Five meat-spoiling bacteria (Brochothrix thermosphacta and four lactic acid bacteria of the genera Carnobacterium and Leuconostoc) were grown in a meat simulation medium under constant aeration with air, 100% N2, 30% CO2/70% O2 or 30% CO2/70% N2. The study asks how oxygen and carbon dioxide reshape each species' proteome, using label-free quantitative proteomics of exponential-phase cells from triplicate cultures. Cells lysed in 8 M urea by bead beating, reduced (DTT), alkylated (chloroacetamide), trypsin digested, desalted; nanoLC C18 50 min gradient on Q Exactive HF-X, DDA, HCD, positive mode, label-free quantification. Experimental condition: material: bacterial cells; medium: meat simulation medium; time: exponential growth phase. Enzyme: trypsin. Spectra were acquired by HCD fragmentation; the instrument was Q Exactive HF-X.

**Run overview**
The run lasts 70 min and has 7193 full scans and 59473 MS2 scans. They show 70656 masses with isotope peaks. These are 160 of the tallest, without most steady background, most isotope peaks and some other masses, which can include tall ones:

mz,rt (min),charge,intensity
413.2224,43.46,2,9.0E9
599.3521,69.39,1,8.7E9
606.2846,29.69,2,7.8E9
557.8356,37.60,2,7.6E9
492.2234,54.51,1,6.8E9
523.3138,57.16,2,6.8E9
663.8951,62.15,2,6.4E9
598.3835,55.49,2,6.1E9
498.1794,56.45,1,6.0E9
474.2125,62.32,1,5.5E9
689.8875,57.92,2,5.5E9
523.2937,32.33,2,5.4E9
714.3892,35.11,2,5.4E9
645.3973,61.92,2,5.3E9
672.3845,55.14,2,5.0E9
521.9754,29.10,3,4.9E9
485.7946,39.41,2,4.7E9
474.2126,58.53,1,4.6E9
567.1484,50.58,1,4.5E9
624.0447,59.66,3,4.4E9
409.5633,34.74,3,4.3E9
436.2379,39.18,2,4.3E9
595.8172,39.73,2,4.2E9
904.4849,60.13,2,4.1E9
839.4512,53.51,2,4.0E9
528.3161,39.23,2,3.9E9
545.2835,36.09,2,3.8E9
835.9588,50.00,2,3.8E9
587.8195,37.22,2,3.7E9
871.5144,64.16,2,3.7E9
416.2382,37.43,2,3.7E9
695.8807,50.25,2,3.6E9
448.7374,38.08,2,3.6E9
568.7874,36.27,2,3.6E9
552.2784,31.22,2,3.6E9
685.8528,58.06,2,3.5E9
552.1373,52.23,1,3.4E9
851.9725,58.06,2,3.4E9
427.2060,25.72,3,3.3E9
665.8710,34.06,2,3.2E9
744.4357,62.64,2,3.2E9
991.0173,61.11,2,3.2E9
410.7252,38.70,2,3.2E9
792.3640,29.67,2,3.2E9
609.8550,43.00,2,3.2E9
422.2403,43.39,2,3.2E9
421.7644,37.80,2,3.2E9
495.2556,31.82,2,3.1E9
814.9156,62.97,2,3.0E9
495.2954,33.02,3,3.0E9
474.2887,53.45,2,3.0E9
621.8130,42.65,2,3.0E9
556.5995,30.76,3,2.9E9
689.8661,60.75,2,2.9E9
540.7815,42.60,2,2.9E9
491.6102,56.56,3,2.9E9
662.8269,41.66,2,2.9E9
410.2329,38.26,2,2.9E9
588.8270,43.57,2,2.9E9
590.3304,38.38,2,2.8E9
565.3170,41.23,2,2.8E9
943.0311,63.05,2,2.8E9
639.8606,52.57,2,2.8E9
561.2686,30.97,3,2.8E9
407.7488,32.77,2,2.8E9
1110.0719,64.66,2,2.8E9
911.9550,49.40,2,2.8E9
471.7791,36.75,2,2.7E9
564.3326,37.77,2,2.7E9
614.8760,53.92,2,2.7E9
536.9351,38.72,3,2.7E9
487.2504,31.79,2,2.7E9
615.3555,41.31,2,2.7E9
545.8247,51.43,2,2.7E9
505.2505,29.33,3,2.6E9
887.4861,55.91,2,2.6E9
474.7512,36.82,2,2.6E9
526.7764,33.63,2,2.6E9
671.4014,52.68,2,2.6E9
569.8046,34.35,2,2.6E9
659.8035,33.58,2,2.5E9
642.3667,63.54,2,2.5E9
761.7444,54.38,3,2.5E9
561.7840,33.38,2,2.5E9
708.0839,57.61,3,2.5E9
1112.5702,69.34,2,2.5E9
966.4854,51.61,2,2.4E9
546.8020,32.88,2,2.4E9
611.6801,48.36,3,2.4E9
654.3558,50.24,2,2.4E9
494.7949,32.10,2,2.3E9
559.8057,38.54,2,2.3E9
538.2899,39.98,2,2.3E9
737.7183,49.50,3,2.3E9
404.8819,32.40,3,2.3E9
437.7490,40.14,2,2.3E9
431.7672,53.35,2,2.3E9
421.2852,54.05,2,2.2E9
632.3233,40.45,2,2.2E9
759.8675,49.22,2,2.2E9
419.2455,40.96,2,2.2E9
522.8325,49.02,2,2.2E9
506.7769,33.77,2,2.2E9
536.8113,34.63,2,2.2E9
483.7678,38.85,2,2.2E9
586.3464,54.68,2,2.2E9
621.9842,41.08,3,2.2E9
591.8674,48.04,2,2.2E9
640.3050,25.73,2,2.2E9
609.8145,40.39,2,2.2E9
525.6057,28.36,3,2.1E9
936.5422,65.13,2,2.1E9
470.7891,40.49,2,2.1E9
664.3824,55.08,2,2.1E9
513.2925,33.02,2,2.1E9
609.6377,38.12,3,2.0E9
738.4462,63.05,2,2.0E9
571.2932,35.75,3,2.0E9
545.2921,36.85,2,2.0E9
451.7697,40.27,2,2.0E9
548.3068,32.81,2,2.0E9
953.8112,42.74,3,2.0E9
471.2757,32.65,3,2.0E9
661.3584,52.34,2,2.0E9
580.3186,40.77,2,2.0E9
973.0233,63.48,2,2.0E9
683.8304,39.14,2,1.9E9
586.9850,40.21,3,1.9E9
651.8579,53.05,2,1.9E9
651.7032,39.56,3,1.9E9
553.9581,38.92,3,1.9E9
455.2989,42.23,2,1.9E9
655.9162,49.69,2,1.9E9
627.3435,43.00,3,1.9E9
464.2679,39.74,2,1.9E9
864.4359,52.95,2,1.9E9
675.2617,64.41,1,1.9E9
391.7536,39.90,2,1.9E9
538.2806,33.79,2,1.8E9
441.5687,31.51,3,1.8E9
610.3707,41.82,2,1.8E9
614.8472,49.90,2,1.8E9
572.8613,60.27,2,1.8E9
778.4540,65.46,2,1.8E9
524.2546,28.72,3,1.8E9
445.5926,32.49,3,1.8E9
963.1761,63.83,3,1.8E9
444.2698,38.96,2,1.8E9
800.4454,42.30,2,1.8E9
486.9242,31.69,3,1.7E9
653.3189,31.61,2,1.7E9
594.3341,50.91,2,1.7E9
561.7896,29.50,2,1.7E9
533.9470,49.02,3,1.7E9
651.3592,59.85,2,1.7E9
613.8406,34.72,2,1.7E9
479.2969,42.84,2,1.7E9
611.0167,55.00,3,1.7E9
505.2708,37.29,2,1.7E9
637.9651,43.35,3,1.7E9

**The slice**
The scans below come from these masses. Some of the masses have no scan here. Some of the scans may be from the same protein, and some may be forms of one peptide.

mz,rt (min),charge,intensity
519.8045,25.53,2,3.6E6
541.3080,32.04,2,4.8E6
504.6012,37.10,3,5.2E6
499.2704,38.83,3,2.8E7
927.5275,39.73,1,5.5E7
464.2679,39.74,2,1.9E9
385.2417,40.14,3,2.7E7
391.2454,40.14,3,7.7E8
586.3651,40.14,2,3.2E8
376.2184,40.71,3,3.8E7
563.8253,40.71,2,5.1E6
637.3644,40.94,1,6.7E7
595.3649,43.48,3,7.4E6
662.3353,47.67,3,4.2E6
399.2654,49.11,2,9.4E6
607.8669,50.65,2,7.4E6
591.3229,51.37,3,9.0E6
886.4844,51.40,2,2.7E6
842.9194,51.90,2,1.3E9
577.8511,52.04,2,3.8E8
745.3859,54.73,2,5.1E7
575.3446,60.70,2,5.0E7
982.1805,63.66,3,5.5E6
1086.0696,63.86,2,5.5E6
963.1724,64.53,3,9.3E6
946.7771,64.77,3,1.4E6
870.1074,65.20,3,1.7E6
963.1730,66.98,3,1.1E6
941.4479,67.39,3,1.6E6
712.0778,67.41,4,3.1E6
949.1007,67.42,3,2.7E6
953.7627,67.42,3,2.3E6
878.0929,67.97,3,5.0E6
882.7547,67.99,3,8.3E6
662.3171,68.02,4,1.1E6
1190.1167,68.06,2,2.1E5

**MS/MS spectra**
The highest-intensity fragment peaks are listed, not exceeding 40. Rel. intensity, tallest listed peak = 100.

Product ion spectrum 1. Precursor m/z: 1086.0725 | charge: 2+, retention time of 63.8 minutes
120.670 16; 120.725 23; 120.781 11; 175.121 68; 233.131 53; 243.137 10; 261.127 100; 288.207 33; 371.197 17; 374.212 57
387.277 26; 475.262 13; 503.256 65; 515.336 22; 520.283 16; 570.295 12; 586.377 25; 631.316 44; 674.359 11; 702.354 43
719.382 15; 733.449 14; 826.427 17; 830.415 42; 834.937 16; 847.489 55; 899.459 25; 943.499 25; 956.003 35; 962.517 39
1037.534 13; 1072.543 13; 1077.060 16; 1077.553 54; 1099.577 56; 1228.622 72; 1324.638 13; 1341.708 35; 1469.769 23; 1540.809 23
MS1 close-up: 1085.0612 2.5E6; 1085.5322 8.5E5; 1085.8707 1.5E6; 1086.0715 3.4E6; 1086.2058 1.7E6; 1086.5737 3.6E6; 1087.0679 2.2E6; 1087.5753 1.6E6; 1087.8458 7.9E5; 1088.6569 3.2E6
Proposed sequence: PYLEQAQIEHDNFAQVLR [probable, 90%]
Source protein: Arginine deiminase (arcA, A0AAW8RAT9)
Identified fragments:
mz,ion
175.121,y1
233.131,a2
243.137,internal-LE
261.127,b2
288.207,y2
371.197,internal-LEQ
374.212,b3
387.277,y3
475.262,a4
503.256,b4
515.336,y4
586.377,y5
631.316,b5
674.359,a6
702.354,b6
733.449,y6
826.427,y14-NH3^2
830.415,b7
834.937,y14^2
847.489,y7
899.459,y15^2
943.499,b8
956.003,y16^2
962.517,y8
1037.534,y17^2
1072.543,b9
1077.060,p-H2O^2
1077.553,p-NH3^2
1099.577,y9
1228.622,y10
1324.638,b11
1341.708,y11
1469.769,y12
1540.809,y13

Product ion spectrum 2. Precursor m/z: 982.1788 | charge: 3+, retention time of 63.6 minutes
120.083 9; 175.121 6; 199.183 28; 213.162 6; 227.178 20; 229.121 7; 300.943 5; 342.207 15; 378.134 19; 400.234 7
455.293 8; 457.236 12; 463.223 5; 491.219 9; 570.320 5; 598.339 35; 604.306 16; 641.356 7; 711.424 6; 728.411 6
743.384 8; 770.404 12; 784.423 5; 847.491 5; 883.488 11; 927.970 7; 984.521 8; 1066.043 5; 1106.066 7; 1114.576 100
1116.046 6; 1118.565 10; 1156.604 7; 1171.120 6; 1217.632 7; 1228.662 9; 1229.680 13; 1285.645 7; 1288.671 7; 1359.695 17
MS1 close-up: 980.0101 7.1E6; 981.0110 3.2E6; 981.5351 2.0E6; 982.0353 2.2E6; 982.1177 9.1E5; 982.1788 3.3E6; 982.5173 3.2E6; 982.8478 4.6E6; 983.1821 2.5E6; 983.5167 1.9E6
Proposed sequence: LLFDDIPYLEQAQIEH(cam)DNFAQVLR [unlikely, 35%]
Source protein: Arginine deiminase (arcA, A0AAW8RAT9), if the peptide is right
Identified fragments:
mz,ion
120.083,Imm-F
175.121,y1
199.183,a2
213.162,internal-VL
227.178,b2
229.121,internal-DI
378.134,internal-FDD
491.219,internal-LFDD
604.306,b5
847.491,y7
927.970,y15^2
984.521,y16^2
1066.043,y17^2
1106.066,y18-NH3^2
1114.576,y18^2
1156.604,y9
1171.120,y19^2
1285.645,y10

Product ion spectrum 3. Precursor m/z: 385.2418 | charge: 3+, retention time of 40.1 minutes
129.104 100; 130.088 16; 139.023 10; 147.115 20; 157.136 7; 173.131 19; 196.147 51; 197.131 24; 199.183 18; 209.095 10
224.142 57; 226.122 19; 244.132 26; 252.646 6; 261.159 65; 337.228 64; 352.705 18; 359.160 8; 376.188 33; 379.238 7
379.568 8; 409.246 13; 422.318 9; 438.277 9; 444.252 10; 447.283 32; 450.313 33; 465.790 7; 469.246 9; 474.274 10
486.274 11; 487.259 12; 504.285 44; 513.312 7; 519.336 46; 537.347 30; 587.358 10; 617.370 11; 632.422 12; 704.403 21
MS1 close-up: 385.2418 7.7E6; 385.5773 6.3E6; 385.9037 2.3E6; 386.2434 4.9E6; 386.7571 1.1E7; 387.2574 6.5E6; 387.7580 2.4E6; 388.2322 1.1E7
Proposed sequence: unassigned

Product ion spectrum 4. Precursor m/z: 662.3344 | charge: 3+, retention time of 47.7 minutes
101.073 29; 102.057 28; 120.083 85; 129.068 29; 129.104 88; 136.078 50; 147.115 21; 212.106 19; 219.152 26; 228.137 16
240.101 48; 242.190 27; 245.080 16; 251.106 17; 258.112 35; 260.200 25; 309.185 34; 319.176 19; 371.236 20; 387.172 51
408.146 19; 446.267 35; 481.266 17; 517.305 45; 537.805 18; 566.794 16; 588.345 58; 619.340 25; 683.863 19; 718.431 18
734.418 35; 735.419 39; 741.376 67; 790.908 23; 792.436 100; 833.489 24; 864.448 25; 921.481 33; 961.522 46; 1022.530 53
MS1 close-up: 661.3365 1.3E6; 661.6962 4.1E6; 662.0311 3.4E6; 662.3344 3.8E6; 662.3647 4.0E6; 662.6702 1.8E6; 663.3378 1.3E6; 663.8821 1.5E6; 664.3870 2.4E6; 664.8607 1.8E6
Proposed sequence: EQFVDEYLNEASIKGSR [confident, 99%]
Source protein: Arginine deiminase (arcA, A0AAW8RAT9)
Identified fragments:
mz,ion
101.073,Imm-Q
102.057,a1
120.083,Imm-F
136.078,Imm-Y
240.101,b2-H2O
258.112,b2
319.176,y3
387.172,b3-H2O
408.146,internal-DEY
481.266,y9^2
537.805,y10^2
619.340,y11^2
683.863,y12^2
718.431,y7
741.376,y13^2
790.908,y14^2
864.448,y15^2
961.522,y9

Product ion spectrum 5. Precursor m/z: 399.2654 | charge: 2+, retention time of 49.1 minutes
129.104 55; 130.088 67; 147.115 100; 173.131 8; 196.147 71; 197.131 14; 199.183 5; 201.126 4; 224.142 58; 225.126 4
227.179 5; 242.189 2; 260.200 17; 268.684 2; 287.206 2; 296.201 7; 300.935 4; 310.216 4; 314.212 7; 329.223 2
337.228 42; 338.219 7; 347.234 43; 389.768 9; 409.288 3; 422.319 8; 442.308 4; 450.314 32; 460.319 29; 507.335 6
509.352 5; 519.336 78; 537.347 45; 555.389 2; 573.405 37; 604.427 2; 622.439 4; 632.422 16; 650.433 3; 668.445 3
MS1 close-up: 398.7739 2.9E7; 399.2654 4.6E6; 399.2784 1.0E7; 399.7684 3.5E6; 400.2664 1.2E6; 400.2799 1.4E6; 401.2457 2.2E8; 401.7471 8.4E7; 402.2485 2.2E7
Proposed sequence: (pyro)-QLLLSIK [confident, 99%]
Source protein: Arginine deiminase (arcA, A0AAW8RAT9)
Identified fragments:
mz,ion
129.104,y1-H2O
130.088,y1-NH3
147.115,y1
197.131,a2
225.126,b2
242.189,y2-H2O
260.200,y2
287.206,y5^2
296.201,internal-LLS-H2O
310.216,a3
314.212,internal-LLS
329.223,y3-H2O
347.234,y3
442.308,y4-H2O
460.319,y4
555.389,y5-H2O
573.405,y5

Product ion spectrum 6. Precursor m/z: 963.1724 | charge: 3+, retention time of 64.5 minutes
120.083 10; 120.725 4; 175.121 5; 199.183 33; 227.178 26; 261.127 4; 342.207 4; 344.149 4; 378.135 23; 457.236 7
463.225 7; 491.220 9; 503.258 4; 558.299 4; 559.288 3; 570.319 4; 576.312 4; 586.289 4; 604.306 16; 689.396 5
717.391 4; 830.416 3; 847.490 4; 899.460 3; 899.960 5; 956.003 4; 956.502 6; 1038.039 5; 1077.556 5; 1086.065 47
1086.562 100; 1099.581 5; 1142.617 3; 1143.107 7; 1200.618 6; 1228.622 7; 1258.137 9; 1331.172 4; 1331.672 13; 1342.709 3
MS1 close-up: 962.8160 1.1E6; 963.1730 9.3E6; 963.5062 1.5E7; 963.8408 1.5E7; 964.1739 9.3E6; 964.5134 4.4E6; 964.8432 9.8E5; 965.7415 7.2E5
Relative to scan 1, the neutral mass is about 716.36 Da heavier. Shared peaks include that scan's y1, y7, y9, y10, y15^2 and y16^2.
Proposed sequence: LLFDDIPYLEQAQIEHDNFAQVLR [probable, 90%]
Source protein: Arginine deiminase (arcA, A0AAW8RAT9)
Identified fragments:
mz,ion
120.083,Imm-F
175.121,y1
199.183,a2
227.178,b2
261.127,internal-PY
344.149,internal-DDI
378.135,internal-FDD
491.220,internal-LFDD
503.258,internal-PYLE
576.312,a5
604.306,b5
689.396,a6
717.391,b6
847.490,y7
899.460,y15^2
899.960,y15^2 M+1
956.003,y16^2
956.502,y16^2 M+1
1077.556,y18-NH3^2
1086.065,y18^2
1086.562,y18^2 M+1
1099.581,y9
1228.622,y10
1331.172,y22^2

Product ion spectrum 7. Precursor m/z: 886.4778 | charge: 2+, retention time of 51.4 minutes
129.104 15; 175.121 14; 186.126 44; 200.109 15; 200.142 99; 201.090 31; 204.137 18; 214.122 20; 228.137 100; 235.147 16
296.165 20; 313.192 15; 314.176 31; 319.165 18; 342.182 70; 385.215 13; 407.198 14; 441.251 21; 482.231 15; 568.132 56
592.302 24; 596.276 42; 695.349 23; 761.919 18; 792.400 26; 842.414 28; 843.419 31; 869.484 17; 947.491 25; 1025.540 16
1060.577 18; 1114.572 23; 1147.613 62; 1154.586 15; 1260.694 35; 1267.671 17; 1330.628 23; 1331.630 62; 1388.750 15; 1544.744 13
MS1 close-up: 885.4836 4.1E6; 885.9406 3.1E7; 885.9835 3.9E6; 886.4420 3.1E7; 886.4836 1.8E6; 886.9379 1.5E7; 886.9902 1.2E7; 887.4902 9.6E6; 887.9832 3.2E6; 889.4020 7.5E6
Proposed sequence: PGKELENLVPDYLER [possible, 50%]
Source protein: Arginine deiminase (arcA, A0AAW8RAT9), if the peptide is right
Identified fragments:
mz,ion
175.121,y1
695.349,y5
792.400,y6
1060.577,b10-NH3

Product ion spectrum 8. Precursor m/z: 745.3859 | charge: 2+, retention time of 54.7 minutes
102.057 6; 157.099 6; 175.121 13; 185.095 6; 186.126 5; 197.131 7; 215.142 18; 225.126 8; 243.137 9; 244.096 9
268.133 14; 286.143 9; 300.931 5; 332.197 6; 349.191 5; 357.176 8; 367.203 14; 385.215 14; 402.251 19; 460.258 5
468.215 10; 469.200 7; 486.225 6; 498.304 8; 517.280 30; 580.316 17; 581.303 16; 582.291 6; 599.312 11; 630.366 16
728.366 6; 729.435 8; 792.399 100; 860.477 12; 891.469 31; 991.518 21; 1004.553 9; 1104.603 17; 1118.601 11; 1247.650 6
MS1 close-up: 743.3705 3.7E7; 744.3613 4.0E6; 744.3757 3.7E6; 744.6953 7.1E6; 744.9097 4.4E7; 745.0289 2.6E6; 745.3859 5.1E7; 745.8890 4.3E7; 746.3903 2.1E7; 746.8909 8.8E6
Proposed sequence: ELENLVPDYLER [probable, 90%]
Source protein: Arginine deiminase (arcA, A0AAW8RAT9)
Identified fragments:
mz,ion
102.057,a1
175.121,y1
197.131,internal-VP
215.142,a2
225.126,b2-H2O
243.137,b2
244.096,internal-EN
468.215,b4-H2O
469.200,b4-NH3
486.225,b4
580.316,y4
581.303,b5-H2O
582.291,b5-NH3
599.312,b5
792.399,y6
891.469,y7
1004.553,y8
1118.601,y9
1247.650,y10

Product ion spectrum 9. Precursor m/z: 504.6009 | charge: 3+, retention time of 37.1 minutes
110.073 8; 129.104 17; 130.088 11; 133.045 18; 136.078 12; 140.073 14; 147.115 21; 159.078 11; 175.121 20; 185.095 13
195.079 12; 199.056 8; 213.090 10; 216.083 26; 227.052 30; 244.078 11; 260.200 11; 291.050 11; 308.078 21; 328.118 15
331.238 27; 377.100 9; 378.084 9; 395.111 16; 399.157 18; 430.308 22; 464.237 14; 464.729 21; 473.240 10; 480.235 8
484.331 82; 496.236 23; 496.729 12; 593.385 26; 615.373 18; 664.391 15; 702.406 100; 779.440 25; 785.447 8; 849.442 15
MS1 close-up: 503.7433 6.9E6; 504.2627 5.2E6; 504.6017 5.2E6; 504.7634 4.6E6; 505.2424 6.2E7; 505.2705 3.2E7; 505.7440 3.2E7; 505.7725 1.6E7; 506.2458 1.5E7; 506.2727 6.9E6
Proposed sequence: no peptide assigned

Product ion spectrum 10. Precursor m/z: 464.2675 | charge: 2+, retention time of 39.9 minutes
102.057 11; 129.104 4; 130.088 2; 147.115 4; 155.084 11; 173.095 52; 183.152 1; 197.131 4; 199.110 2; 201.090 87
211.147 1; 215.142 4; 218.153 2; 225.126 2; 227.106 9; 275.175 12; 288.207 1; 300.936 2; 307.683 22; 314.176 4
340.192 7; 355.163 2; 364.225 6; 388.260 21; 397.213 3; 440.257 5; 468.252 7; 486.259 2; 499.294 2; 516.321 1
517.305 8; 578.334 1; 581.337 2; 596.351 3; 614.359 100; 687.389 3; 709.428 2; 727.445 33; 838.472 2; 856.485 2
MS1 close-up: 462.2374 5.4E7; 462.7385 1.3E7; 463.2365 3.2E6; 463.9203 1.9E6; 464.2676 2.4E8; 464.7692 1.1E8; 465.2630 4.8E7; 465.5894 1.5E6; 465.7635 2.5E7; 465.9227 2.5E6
Proposed sequence: AELPELGAK [confident, 99%]
Source protein: Arginine deiminase (arcA, A0AAW8RAT9)
Identified fragments:
mz,ion
102.057,Imm-E
129.104,y1-H2O
130.088,y1-NH3
147.115,y1
173.095,a2
183.152,internal-LP-CO
199.110,internal-PE-CO
201.090,b2
211.147,internal-LP
218.153,y2
227.106,internal-PE
275.175,y3
307.683,y6^2
314.176,b3
340.192,internal-ELP
364.225,y7^2
388.260,y4
397.213,internal-PELG
468.252,internal-PELGA
499.294,y5-H2O
517.305,y5
596.351,y6-H2O
614.359,y6
709.428,y7-H2O
727.445,y7
838.472,y8-H2O
856.485,y8

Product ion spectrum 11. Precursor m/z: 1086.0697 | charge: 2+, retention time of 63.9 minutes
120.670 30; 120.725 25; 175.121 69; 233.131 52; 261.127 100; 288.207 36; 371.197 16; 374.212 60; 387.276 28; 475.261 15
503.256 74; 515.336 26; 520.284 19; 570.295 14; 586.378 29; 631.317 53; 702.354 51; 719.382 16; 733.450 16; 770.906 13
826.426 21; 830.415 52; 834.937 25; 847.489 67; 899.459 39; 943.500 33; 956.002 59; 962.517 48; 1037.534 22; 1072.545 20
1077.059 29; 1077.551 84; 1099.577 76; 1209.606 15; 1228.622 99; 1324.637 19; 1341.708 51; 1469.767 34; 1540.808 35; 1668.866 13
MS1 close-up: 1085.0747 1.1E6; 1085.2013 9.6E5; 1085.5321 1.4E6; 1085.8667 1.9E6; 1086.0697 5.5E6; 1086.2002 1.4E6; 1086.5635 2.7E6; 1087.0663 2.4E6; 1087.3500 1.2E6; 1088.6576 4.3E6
Same precursor as scan 1 and at about the same time. Recurring here: scan 1's y10, y11, y12, y13, y14^2, y15^2, y16^2 and y17^2.
Proposed sequence: PYLEQAQIEHDNFAQVLR [confident, 99%]
Source protein: Arginine deiminase (arcA, A0AAW8RAT9)
Identified fragments:
mz,ion
175.121,y1
233.131,a2
261.127,b2
288.207,y2
371.197,internal-LEQ
374.212,b3
387.276,y3
475.261,a4
503.256,b4
515.336,y4
586.378,y5
631.317,b5
702.354,b6
733.450,y6
770.906,y13^2
826.426,y14-NH3^2
830.415,b7
834.937,y14^2
847.489,y7
899.459,y15^2
943.500,b8
956.002,y16^2
962.517,y8
1037.534,y17^2
1072.545,b9
1077.059,p-H2O^2
1077.551,p-NH3^2
1099.577,y9
1209.606,b10
1228.622,y10
1324.637,b11
1341.708,y11
1469.767,y12
1540.808,y13
1668.866,y14

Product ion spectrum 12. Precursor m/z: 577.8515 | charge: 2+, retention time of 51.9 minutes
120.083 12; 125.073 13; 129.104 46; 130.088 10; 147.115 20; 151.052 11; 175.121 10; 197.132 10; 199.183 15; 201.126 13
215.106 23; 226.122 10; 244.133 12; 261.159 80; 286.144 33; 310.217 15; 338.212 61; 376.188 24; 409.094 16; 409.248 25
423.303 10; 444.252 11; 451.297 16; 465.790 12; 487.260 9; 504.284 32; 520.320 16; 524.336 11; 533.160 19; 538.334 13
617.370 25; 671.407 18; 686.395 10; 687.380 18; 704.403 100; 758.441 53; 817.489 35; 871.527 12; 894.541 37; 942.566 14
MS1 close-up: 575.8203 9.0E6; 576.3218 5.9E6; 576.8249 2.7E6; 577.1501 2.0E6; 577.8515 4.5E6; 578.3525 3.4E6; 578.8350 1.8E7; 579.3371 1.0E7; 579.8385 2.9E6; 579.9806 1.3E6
Relative to scan 5, the neutral mass is about 357.17 Da heavier. The peaks in common include that scan's y1. Moved by the same mass, divided by the ion's charge: scan 5's y2 to 617.370 (y5 here), y3 to 704.403 (y6 here), y4 to 817.489 (y7 here), y5^2 to 465.790 (y8^2 here).
Proposed sequence: (pyro)-QLLLSIKDNK [confident, 99%]
Source protein: Arginine deiminase (arcA, A0AAW8RAT9)
Identified fragments:
mz,ion
129.104,y1-H2O
130.088,y1-NH3
147.115,y1
197.132,a2
201.126,internal-LS
244.133,y2-NH3
261.159,y2
310.217,a3
338.212,b3
376.188,y3
409.248,y7^2
423.303,a4
444.252,internal-SIKD
451.297,b4
465.790,y8^2
487.260,y4-NH3
504.284,y4
520.320,b5-H2O
538.334,b5
617.370,y5
686.395,y6-H2O
687.380,y6-NH3
704.403,y6
817.489,y7
894.541,b8
Likely co-fragmented peptide: VDALSFIVHR [z=2] - y1 175.121, b2 215.106, b3 286.144, y4 524.336, y5 671.407, y6 758.441, y7 871.527, y8 942.566

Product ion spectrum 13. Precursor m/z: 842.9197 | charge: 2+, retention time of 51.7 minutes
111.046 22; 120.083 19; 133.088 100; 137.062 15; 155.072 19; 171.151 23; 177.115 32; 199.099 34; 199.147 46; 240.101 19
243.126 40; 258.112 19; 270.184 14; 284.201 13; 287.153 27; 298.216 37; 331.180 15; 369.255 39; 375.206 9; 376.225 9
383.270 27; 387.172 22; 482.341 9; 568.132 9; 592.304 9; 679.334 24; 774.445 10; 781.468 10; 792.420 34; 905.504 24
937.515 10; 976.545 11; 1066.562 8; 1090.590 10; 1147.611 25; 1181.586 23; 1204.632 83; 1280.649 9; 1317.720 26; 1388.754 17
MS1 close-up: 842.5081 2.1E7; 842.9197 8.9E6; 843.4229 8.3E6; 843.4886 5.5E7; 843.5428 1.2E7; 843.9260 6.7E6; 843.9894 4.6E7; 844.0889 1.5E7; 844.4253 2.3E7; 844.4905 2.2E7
Proposed sequence: EQFVDEYLNEASIK [probable, 90%]
Source protein: Arginine deiminase (arcA, A0AAW8RAT9)
Identified fragments:
mz,ion
120.083,Imm-F
240.101,b2-H2O
258.112,b2
387.172,b3-H2O
774.445,y7
937.515,y8
1066.562,y9
1181.586,y10
1280.649,y11
Likely co-fragmented peptide: VVVALGGNAILSTDASAK [z=2] - b2 199.147, b3 298.216, b4 369.255, y4 376.225, b5 482.341, y6 592.304, y7 679.334, b9 781.468, y8 792.420, y9 905.504, y10 976.545, y11 1090.590, y12 1147.611, y13 1204.632, y14 1317.720, y15 1388.754

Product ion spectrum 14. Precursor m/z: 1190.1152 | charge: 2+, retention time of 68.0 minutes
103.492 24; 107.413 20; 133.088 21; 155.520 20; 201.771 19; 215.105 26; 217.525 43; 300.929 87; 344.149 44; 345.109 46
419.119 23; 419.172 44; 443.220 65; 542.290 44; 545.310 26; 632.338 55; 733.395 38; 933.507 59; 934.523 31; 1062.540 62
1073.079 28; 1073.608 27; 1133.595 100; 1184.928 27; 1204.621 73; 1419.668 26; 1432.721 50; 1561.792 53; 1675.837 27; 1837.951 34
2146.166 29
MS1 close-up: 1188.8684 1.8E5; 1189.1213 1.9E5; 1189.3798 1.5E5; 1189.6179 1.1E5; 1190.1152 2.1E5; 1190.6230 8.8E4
Proposed sequence: DVEVVYLEDLAAESLTSQELR [confident, 99%]
Source protein: Arginine deiminase (arcA, A0AAW8RAT9)
Identified fragments:
mz,ion
215.105,b2
344.149,b3
443.220,b4
542.290,b5
545.310,y4
632.338,y5
733.395,y6
933.507,y8
1062.540,y9
1133.595,y10
1204.621,y11
1432.721,y13
1561.792,y14
1837.951,y16

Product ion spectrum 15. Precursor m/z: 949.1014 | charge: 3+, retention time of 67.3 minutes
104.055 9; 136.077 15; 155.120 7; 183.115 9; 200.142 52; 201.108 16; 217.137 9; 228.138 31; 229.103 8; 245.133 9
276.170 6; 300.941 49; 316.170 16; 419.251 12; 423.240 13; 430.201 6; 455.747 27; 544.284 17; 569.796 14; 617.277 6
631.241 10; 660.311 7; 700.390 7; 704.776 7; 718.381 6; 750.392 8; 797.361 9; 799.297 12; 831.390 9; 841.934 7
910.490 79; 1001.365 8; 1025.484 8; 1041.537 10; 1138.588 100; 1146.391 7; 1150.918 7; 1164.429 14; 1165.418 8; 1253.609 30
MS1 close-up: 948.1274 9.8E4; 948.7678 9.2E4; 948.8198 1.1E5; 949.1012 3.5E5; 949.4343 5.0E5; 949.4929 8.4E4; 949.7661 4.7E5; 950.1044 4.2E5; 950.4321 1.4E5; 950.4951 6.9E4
Proposed sequence: NLSDMVDSDYPFAIDPMPNLYFTR with an aluminium ion in place of three protons (+23.958 Da) (unlocalised) [probable, 90%]
Source protein: Arginine deiminase (arcA, A0AAW8RAT9)
Identified fragments:
mz,ion
104.055,Imm-M
136.077,Imm-Y
200.142,a2
201.108,internal-PM-CO
217.137,internal-PF-CO
228.138,b2
229.103,internal-PM
245.133,internal-PF
276.170,y2
316.170,internal-PFA
423.240,y3
430.201,b4
455.747,y7^2
544.284,internal-PFAID
569.796,y9^2
660.311,b6
799.297,b7
910.490,y7
1001.365,b9
1041.537,y8
1138.588,y9
1164.429,b10
1253.609,y10

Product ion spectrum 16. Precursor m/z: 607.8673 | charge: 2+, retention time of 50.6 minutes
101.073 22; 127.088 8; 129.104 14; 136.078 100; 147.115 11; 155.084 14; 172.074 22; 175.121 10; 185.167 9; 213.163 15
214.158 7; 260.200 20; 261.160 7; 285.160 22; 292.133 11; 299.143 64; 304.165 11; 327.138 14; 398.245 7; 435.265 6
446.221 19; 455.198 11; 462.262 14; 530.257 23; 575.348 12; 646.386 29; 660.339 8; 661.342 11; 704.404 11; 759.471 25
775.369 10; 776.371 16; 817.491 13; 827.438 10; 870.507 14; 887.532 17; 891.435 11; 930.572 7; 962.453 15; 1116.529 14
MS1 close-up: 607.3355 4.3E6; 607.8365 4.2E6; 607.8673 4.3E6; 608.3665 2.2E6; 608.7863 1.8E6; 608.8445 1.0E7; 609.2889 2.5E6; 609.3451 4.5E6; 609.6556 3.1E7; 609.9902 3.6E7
Proposed sequence: (carb)-QLLLSIKDNK [possible, 40%]
Source protein: Arginine deiminase (arcA, A0AAW8RAT9), if the peptide is right
Identified fragments:
mz,ion
101.073,Imm-Q
129.104,y1-H2O
147.115,y1
172.074,b1
261.160,y2
285.160,b2
398.245,b3
704.404,y6
817.491,y7
930.572,y8

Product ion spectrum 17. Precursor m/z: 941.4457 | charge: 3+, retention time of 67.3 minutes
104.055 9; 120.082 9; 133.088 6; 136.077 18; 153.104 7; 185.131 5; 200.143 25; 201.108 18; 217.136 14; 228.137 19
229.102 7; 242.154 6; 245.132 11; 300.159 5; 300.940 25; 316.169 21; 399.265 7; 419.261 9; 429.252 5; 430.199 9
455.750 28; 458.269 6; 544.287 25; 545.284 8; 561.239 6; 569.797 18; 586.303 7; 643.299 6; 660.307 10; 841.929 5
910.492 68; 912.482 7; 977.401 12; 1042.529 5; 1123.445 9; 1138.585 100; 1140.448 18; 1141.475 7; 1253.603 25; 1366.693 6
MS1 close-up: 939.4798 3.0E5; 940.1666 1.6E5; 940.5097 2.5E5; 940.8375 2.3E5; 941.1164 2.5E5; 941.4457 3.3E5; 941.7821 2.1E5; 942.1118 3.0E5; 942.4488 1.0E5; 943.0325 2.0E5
Proposed sequence: NLSDMVDSDYPFAIDPMPNLYFTR as its M+1 isotope [probable, 90%]
Source protein: Arginine deiminase (arcA, A0AAW8RAT9)
Identified fragments:
mz,ion
104.055,Imm-M
120.082,Imm-F
136.077,Imm-Y
185.131,internal-AI
200.143,a2
201.108,internal-PM-CO
217.136,internal-PF-CO
228.137,b2
229.102,internal-PM
245.132,internal-PF
300.159,internal-AID
316.169,internal-PFA
429.252,internal-PFAI
430.199,b4
455.750,y7^2
544.287,internal-PFAID
561.239,b5
569.797,y9^2
586.303,y4
660.307,b6
910.492,y7
977.401,b9
1123.445,b10-NH3
1138.585,y9
1140.448,b10
1253.603,y10
1366.693,y11

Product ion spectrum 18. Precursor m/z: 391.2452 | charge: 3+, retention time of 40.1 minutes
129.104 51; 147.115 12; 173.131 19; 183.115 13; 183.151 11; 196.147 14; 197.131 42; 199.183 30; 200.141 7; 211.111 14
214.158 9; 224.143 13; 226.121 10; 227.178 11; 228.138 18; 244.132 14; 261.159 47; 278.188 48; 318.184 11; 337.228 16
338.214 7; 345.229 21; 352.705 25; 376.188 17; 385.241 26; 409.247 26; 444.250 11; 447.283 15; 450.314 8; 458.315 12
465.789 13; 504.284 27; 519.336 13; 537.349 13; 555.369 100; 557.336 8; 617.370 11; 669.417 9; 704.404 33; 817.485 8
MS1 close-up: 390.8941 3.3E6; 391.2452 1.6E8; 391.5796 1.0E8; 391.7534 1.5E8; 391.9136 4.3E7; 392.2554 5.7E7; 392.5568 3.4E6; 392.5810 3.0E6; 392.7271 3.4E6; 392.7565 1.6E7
Against scan 12, this peptide measures about 17.03 Da heavier. Recurring here: that scan's y2, y3, y4, y5, y6, y7, y7^2 and y8^2.
Proposed sequence: QLLLSIKDNK [confident, 99%]
Source protein: Arginine deiminase (arcA, A0AAW8RAT9)
Identified fragments:
mz,ion
129.104,y1-H2O
147.115,y1
199.183,internal-LL-CO
214.158,a2
224.143,b2-H2O
227.178,internal-LL
244.132,y2-NH3
261.159,y2
337.228,b3-H2O
338.214,b3-NH3
352.705,y6^2
376.188,y3
385.241,p-H2O^3
409.247,y7^2
444.250,internal-SIKD
447.283,b8-H2O^2
450.314,b4-H2O
465.789,y8^2
504.284,y4
537.349,b5-H2O
617.370,y5
704.404,y6
817.485,y7
Likely co-fragmented peptide: INPIGLR [z=2] - b2 228.138, y3 345.229, y4 458.315, y5 555.369, y6 669.417

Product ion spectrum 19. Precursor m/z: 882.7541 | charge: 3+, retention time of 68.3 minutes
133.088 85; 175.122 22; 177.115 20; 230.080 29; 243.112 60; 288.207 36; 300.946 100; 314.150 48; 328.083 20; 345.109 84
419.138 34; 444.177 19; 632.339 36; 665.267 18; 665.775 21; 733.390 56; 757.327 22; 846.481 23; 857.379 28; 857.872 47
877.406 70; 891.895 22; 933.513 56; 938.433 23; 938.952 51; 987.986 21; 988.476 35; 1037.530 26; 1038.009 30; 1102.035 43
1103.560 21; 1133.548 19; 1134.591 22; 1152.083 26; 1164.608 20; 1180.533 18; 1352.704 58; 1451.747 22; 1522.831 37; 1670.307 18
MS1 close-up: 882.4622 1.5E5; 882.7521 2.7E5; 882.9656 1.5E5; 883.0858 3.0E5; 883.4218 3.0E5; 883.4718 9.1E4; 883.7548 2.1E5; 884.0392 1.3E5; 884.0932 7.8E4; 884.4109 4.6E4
Relative to scan 14, the neutral mass is about 267.02 Da heavier. The peaks in common include that scan's y5, y6 and y8.
Proposed sequence: DNDVEVVYLEDLAAESLTSQELR and a calcium ion in place of two protons (+37.947 Da), position not fixed by the fragments [probable, 90%]
Source protein: Arginine deiminase (arcA, A0AAW8RAT9)
Identified fragments:
mz,ion
175.122,y1
230.080,b2
288.207,y2
328.083,b3-NH3
345.109,b3
444.177,b4
632.339,y5
733.390,y6
846.481,y7
933.513,y8
987.986,y17^2
1037.530,y18^2
1102.035,y19^2

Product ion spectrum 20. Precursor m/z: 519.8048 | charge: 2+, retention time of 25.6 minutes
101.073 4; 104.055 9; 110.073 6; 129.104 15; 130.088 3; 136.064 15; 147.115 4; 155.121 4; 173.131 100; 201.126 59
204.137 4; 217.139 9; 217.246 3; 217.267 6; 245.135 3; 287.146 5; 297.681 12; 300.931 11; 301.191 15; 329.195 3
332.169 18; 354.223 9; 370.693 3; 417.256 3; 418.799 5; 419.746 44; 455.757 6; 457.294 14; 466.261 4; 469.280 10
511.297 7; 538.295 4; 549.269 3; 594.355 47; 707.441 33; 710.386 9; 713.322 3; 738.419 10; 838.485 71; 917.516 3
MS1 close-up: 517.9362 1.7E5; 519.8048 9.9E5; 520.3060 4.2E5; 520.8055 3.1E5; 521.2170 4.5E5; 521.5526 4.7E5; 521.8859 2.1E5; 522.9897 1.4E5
Proposed sequence: TVMLHRPGK [confident, 99%]
Source protein: Arginine deiminase (arcA, A0AAW8RAT9)
Identified fragments:
mz,ion
104.055,Imm-M
110.073,Imm-H
129.104,y1-H2O
130.088,y1-NH3
147.115,y1
173.131,a2
201.126,b2
204.137,y2
217.139,internal-ML-CO
245.135,internal-ML
297.681,y5^2
301.191,y3
332.169,b3
354.223,y6^2
419.746,y7^2
457.294,y4
469.280,y8^2
511.297,p-NH3^2
538.295,internal-MLHR
594.355,y5
707.441,y6
738.419,b6
838.485,y7

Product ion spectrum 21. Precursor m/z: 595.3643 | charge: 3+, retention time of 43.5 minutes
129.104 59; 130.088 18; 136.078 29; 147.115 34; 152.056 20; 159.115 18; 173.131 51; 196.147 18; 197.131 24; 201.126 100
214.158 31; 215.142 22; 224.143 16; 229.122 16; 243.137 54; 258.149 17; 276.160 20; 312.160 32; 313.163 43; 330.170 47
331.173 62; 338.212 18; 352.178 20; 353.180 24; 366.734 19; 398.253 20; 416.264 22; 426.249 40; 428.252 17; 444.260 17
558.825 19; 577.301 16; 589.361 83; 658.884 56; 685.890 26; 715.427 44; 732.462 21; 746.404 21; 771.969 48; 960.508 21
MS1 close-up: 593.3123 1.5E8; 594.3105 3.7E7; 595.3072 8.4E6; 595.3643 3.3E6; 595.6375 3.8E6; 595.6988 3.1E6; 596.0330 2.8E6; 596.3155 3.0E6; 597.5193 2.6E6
Against scan 18, this peptide measures about 612.36 Da heavier. Recurring here: scan 18's y1. Moved by the same mass, divided by the ion's charge: that scan's y6^2 to 658.884 (y11^2 here), y7^2 to 715.427 (y12^2 here), y8^2 to 771.969 (y13^2 here).
Proposed sequence: QLLLSIKDNKELIEK [probable, 90%]
Source protein: Arginine deiminase (arcA, A0AAW8RAT9)
Identified fragments:
mz,ion
129.104,y1-H2O
130.088,y1-NH3
147.115,y1
214.158,a2
224.143,b2-H2O
258.149,y2-H2O
276.160,y2
338.212,b3-NH3
428.252,y7-H2O^2
558.825,y9^2
589.361,p-H2O^3
658.884,y11^2
715.427,y12^2
771.969,y13^2

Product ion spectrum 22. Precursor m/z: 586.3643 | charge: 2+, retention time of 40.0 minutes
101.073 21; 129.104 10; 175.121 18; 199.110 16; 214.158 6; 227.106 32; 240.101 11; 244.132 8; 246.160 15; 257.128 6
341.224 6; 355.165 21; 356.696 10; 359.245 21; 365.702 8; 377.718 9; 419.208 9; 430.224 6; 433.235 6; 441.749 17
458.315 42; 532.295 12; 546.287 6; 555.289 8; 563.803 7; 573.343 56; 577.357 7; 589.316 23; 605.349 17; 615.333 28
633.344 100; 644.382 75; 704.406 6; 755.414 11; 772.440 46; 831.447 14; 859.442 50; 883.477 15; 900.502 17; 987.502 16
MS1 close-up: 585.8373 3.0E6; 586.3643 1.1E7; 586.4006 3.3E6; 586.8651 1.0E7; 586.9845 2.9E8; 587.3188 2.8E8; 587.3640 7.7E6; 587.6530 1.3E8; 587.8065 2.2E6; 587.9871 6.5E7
Proposed sequence: QLLLSIKDNK [possible, 60%]
Source protein: Arginine deiminase (arcA, A0AAW8RAT9), if the peptide is right
Identified fragments:
mz,ion
101.073,a1
214.158,a2
244.132,y2-NH3
577.357,p-H2O^2
704.406,y6

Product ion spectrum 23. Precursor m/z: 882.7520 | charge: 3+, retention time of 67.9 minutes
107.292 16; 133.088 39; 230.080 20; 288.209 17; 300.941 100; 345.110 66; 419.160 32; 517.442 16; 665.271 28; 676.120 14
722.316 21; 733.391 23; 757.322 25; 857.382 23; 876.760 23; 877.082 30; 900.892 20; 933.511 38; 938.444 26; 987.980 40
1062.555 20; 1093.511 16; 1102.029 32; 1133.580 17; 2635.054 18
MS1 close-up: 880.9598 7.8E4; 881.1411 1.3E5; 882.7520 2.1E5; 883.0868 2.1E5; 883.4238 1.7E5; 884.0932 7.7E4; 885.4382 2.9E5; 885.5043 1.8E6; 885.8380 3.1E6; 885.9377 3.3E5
Proposed sequence: DNDVEVVYLEDLAAESLTSQELR with a calcium ion in place of two protons (+37.947 Da); the site is not settled [possible, 40%]
Source protein: Arginine deiminase (arcA, A0AAW8RAT9), if the peptide is right
Identified fragments:
mz,ion
230.080,b2
288.209,y2
345.110,b3
733.391,y6
877.082,p-NH3^3
933.511,y8
938.444,y16^2
987.980,y17^2
1062.555,y9
1093.511,y19-NH3^2
1102.029,y19^2
1133.580,y10

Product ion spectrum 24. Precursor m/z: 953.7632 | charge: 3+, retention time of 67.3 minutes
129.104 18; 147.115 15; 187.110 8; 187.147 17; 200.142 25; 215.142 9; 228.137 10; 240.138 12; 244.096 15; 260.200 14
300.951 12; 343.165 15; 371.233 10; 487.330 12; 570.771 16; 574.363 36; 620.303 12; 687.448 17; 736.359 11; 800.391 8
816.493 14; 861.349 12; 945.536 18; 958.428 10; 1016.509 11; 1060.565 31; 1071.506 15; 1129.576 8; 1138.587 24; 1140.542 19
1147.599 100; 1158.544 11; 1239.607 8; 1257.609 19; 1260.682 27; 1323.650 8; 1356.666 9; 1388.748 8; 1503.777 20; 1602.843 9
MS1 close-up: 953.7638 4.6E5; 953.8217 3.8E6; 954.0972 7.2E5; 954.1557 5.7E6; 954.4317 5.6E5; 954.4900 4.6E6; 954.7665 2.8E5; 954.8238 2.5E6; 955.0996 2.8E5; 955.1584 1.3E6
Proposed sequence: no peptide assigned

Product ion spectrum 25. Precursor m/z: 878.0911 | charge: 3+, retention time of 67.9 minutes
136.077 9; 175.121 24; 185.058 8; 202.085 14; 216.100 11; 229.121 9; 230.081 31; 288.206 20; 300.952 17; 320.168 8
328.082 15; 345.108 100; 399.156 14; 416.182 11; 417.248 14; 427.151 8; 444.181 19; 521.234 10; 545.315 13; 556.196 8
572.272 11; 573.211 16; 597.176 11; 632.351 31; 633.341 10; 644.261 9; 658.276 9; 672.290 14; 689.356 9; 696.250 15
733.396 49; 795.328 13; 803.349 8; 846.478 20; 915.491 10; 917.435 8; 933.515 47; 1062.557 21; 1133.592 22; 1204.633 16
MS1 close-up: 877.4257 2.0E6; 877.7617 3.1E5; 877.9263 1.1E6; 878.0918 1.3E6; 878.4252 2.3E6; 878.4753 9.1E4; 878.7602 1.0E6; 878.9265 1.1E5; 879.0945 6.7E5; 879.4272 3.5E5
Against scan 19, the neutral mass is about 13.99 Da lighter. Shared peaks include that scan's b3, b4, y1, y2, y5, y6, y7 and y8.
Proposed sequence: DNDVEVVYLEDLAAESLTSQELR + an aluminium ion in place of three protons (+23.958 Da) (site open) [probable, 90%]
Source protein: Arginine deiminase (arcA, A0AAW8RAT9)
Identified fragments:
mz,ion
136.077,Imm-Y
175.121,y1
202.085,a2
216.100,internal-SQ
229.121,internal-VE
230.081,b2
288.206,y2
328.082,b3-NH3
345.108,b3
416.182,a4
417.248,y3
427.151,b4-NH3
444.181,b4
545.315,y4
556.196,b5-NH3
632.351,y5
672.290,b6
733.396,y6
846.478,y7
915.491,y8-H2O
933.515,y8
1062.557,y9
1133.592,y10
1204.633,y11

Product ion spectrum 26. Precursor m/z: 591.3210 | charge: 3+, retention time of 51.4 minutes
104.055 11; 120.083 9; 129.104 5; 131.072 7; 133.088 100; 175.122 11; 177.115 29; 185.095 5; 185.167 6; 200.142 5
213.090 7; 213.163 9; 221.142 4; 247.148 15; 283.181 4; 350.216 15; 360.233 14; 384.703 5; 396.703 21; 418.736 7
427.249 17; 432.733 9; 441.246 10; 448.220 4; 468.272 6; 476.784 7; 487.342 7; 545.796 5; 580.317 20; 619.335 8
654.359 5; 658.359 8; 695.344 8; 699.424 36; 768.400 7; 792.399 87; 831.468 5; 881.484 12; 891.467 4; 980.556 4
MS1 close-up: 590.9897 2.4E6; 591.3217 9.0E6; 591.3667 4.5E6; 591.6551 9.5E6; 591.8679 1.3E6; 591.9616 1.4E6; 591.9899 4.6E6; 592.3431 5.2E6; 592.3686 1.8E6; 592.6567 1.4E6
Compared with scan 8, the neutral mass is about 282.18 Da heavier. The peaks in common include scan 8's y1, y4, y6 and y7. Shifted by that mass: that scan's b4 to 768.400 (b7 here), b5 to 881.484 (b8 here).
Proposed sequence: PGKELENLVPDYLER [confident, 99%]
Source protein: Arginine deiminase (arcA, A0AAW8RAT9)
Identified fragments:
mz,ion
133.088,b3-H2O^2
175.122,y1
185.095,internal-PD-CO
185.167,internal-LV-CO
213.090,internal-PD
213.163,internal-LV
283.181,b3
384.703,b7^2
396.703,y6^2
432.733,b8-NH3^2
441.246,b8^2
580.317,y4
654.359,b6
695.344,y5
768.400,b7
792.399,y6
881.484,b8
891.467,y7
980.556,b9

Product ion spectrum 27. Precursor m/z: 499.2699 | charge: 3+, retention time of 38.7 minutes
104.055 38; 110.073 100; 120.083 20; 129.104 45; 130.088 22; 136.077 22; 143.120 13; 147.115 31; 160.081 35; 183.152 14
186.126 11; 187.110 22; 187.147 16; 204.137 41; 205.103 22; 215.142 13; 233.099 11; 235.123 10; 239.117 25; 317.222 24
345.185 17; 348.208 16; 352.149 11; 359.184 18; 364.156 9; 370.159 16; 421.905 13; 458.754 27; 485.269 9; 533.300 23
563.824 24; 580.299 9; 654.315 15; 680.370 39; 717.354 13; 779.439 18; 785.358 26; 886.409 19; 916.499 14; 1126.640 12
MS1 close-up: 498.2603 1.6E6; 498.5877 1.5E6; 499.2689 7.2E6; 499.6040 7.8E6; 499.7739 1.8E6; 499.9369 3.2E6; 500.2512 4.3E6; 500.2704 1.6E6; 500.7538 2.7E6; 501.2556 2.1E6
Proposed sequence: MTHPIHVFSEIGK [confident, 99%]
Source protein: Arginine deiminase (arcA, A0AAW8RAT9)
Identified fragments:
mz,ion
104.055,Imm-M
110.073,Imm-H
120.083,Imm-F
129.104,y1-H2O
130.088,y1-NH3
147.115,y1
186.126,y2-H2O
187.110,y2-NH3
204.137,y2
205.103,a2
233.099,b2
235.123,internal-HP
239.117,internal-TH
317.222,y3
348.208,internal-HPI
352.149,b3-H2O
359.184,b6^2
364.156,internal-FSE
370.159,b3
421.905,y11^3
458.754,y8^2
485.269,internal-HPIH
533.300,y5
563.824,y10^2
580.299,b5
680.370,y6
717.354,b6
779.439,y7
916.499,y8
1126.640,y10

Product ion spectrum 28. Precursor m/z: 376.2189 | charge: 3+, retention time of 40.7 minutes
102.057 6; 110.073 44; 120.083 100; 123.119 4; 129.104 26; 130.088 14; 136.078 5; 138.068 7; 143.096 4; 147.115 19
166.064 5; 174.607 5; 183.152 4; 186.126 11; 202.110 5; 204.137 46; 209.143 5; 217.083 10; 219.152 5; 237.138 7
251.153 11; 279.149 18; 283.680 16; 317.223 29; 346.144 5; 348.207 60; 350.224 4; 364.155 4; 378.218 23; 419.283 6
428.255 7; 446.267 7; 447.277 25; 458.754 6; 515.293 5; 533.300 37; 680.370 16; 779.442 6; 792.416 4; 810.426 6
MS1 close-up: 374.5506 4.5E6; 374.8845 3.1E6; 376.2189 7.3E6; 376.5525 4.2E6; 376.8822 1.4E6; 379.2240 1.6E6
Against scan 27, this peptide measures about 369.15 Da lighter. Recurring here: that scan's y1, y2, y3, y5, y6, y7 and y8^2. Moved by the same mass, divided by the ion's charge: that scan's b6 to 348.207 (b3 here), b6^2 to 174.607 (b3^2 here).
Proposed sequence: PIHVFSEIGK [confident, 99%]
Source protein: Arginine deiminase (arcA, A0AAW8RAT9)
Identified fragments:
mz,ion
102.057,Imm-E
110.073,Imm-H
120.083,Imm-F
129.104,y1-H2O
130.088,y1-NH3
147.115,y1
174.607,b3^2
183.152,a2
186.126,y2-H2O
204.137,y2
209.143,internal-HV-CO
217.083,internal-SE
237.138,internal-HV
251.153,internal-IH
317.223,y3
346.144,internal-FSE-H2O
348.207,b3
350.224,internal-IHV
364.155,internal-FSE
419.283,a4
428.255,y4-H2O
446.267,y4
447.277,b4
458.754,y8^2
515.293,y9^2
533.300,y5
680.370,y6
779.442,y7
792.416,b7-H2O
810.426,b7

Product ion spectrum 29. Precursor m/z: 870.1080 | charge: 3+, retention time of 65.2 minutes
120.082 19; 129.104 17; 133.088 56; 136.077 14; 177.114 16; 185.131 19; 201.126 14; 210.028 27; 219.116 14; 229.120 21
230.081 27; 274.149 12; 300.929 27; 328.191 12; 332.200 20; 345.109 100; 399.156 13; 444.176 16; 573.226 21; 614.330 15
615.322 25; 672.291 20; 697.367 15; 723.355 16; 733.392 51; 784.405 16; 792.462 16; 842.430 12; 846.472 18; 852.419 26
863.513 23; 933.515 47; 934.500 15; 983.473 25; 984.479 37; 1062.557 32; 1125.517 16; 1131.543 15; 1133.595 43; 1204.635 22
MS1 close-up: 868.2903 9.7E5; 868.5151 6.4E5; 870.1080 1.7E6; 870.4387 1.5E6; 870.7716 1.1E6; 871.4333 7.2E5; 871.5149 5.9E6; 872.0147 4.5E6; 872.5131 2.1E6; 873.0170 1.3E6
Against scan 25, this peptide measures about 23.95 Da lighter. Shared peaks include scan 25's b4, b6, y6, y7, y8, y9, y10 and y11.
Proposed sequence: DNDVEVVYLEDLAAESLTSQELR [confident, 99%]
Source protein: Arginine deiminase (arcA, A0AAW8RAT9)
Identified fragments:
mz,ion
136.077,Imm-Y
185.131,internal-LA
201.126,internal-SL
229.120,internal-VE
230.081,b2
328.191,internal-VEV
345.109,b3
444.176,b4
573.226,b5
614.330,y5-H2O
615.322,y5-NH3
672.291,b6
733.392,y6
846.472,y7
933.515,y8
1062.557,y9
1133.595,y10
1204.635,y11

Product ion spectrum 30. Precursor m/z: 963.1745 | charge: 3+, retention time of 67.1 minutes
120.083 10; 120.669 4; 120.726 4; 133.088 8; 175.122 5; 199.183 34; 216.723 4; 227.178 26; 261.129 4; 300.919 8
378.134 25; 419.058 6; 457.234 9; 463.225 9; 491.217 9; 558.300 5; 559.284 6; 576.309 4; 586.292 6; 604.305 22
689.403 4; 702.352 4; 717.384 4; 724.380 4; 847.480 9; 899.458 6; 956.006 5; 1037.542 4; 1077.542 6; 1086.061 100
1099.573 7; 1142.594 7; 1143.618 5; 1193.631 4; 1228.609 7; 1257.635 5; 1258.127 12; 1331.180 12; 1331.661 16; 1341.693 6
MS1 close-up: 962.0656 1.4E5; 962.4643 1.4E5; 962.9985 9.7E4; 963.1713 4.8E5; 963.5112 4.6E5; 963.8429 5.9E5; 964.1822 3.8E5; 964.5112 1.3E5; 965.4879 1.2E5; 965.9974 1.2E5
Same precursor as scan 6, but 3 min later. Shared peaks include scan 6's y1, y7, y9, y10, y15^2, y16^2, y18^2 and y22^2.
Proposed sequence: LLFDDIPYLEQAQIEHDNFAQVLR [confident, 99%]
Source protein: Arginine deiminase (arcA, A0AAW8RAT9)
Identified fragments:
mz,ion
120.083,Imm-F
175.122,y1
199.183,a2
227.178,b2
261.129,internal-PY
378.134,internal-FDD
491.217,internal-LFDD
576.309,a5
586.292,b5-H2O
604.305,b5
702.352,internal-PYLEQA
717.384,b6
847.480,y7
899.458,y15^2
956.006,y16^2
1037.542,y17^2
1077.542,y18-NH3^2
1086.061,y18^2
1099.573,y9
1142.594,y19^2
1228.609,y10
1257.635,y21^2
1258.127,y21^2 M+1
1331.180,y22^2
1341.693,y11

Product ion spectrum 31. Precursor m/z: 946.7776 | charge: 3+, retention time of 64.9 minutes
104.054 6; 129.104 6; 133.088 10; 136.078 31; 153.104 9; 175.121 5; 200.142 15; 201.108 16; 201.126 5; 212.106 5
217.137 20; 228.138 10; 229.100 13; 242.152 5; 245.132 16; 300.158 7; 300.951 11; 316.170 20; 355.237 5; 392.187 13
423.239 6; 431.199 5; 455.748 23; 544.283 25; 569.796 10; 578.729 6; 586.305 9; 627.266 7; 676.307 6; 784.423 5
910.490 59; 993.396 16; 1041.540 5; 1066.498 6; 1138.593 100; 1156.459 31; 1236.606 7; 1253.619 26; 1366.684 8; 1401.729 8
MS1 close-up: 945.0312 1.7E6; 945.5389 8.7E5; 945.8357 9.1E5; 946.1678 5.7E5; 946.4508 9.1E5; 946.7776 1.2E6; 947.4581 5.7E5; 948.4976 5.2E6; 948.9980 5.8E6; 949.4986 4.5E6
Proposed sequence: NLSDM(ox)VDSDYPFAIDPMPNLYFTR as its M+1 isotope [probable, 90%]
Source protein: Arginine deiminase (arcA, A0AAW8RAT9)
Identified fragments:
mz,ion
104.054,Imm-M
136.078,Imm-Y
175.121,y1
200.142,a2
201.126,internal-LS
212.106,internal-PN
217.137,internal-PF-CO
228.138,b2
245.132,internal-PF
300.158,internal-AID
316.170,internal-PFA
423.239,y3
455.748,y7^2
544.283,internal-PFAID
569.796,y9^2
586.305,y4
676.307,b6
910.490,y7
993.396,b9
1041.540,y8
1138.593,y9
1156.459,b10
1253.619,y10

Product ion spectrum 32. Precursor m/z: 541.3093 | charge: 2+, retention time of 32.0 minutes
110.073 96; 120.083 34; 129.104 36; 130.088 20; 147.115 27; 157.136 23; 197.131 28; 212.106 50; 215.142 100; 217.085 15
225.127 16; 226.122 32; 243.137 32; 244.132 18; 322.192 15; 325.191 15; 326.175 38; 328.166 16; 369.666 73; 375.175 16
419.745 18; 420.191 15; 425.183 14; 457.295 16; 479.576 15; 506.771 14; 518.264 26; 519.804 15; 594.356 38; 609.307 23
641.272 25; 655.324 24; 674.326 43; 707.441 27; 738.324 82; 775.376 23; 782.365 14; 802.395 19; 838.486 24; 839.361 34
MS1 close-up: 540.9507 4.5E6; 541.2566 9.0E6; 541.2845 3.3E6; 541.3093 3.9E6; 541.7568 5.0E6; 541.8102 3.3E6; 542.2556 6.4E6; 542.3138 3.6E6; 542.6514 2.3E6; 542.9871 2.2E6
Relative to scan 20, this peptide measures about 43.01 Da heavier. Recurring here: that scan's y1, y4, y5, y6, y7 and y7^2. Shifted by that mass: that scan's b2 to 244.132, b3 to 375.175.
Proposed sequence: (carb)-TVMLHRPGK [probable, 85%]
Source protein: Arginine deiminase (arcA, A0AAW8RAT9)
Identified fragments:
mz,ion
110.073,Imm-H
129.104,y1-H2O
130.088,y1-NH3
147.115,y1
226.122,b2-H2O
244.132,b2
375.175,b3
419.745,y7^2
457.295,y4
594.356,y5
707.441,y6
838.486,y7

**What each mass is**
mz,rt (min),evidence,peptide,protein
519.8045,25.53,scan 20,TVMLHRPGK,arcA
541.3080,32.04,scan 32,(carb)-TVMLHRPGK,arcA
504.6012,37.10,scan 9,no label,-
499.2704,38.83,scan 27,MTHPIHVFSEIGK,arcA
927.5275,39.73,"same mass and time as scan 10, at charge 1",AELPELGAK,arcA
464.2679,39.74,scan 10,AELPELGAK,arcA
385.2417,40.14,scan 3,no label,-
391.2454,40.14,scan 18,QLLLSIKDNK,arcA
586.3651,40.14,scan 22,QLLLSIKDNK (uncertain),"arcA, if the peptide is right"
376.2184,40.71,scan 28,PIHVFSEIGK,arcA
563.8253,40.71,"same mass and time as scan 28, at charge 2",PIHVFSEIGK,arcA
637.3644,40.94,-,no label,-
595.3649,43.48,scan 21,QLLLSIKDNKELIEK,arcA
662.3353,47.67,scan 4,EQFVDEYLNEASIKGSR,arcA
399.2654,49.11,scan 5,(pyro)-QLLLSIK,arcA
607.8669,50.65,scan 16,(carb)-QLLLSIKDNK (only a guess),"arcA, if the peptide is right"
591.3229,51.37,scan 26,PGKELENLVPDYLER,arcA
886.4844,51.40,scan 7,PGKELENLVPDYLER (uncertain),"arcA, if the peptide is right"
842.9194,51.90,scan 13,EQFVDEYLNEASIK,arcA
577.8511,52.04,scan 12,(pyro)-QLLLSIKDNK,arcA
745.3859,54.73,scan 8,ELENLVPDYLER,arcA
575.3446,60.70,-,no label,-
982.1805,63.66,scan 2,LLFDDIPYLEQAQIEH(cam)DNFAQVLR (only a guess),"arcA, if the peptide is right"
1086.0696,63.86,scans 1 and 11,PYLEQAQIEHDNFAQVLR,arcA
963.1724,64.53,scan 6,LLFDDIPYLEQAQIEHDNFAQVLR,arcA
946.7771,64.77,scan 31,NLSDM(ox)VDSDYPFAIDPMPNLYFTR as its M+1 isotope,arcA
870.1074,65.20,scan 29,DNDVEVVYLEDLAAESLTSQELR,arcA
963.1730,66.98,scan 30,LLFDDIPYLEQAQIEHDNFAQVLR,arcA
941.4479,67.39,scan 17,NLSDMVDSDYPFAIDPMPNLYFTR as its M+1 isotope,arcA
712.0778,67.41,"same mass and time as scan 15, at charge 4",NLSDMVDSDYPFAIDPMPNLYFTR with an aluminium ion in place of three protons (+23.958 Da); the site is not settled,arcA
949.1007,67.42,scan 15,"NLSDMVDSDYPFAIDPMPNLYFTR plus an aluminium ion in place of three protons (+23.958 Da), site not determined",arcA
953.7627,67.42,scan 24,no label,-
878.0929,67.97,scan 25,"DNDVEVVYLEDLAAESLTSQELR plus an aluminium ion in place of three protons (+23.958 Da), site not determined",arcA
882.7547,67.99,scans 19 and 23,DNDVEVVYLEDLAAESLTSQELR with a calcium ion in place of two protons (+37.947 Da); the site is not settled,arcA
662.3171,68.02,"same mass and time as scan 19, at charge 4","DNDVEVVYLEDLAAESLTSQELR, carrying a calcium ion in place of two protons (+37.947 Da) at an undetermined site",arcA
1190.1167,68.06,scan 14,DVEVVYLEDLAAESLTSQELR,arcA

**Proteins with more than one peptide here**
- Scans 1, 4, 5, 6, 8, 10, 11, 12, 13, 14, 15, 17, 18, 19, 20, 21, 25, 26, 27, 28, 29, 30, 31 and 32: 16 peptides of Arginine deiminase (arcA, A0AAW8RAT9). These scans cover residues 3-15, 18-102, 109-123 and 131-163 of its 412 residues. Scans 2, 7, 16, 22 and 23 may belong here too.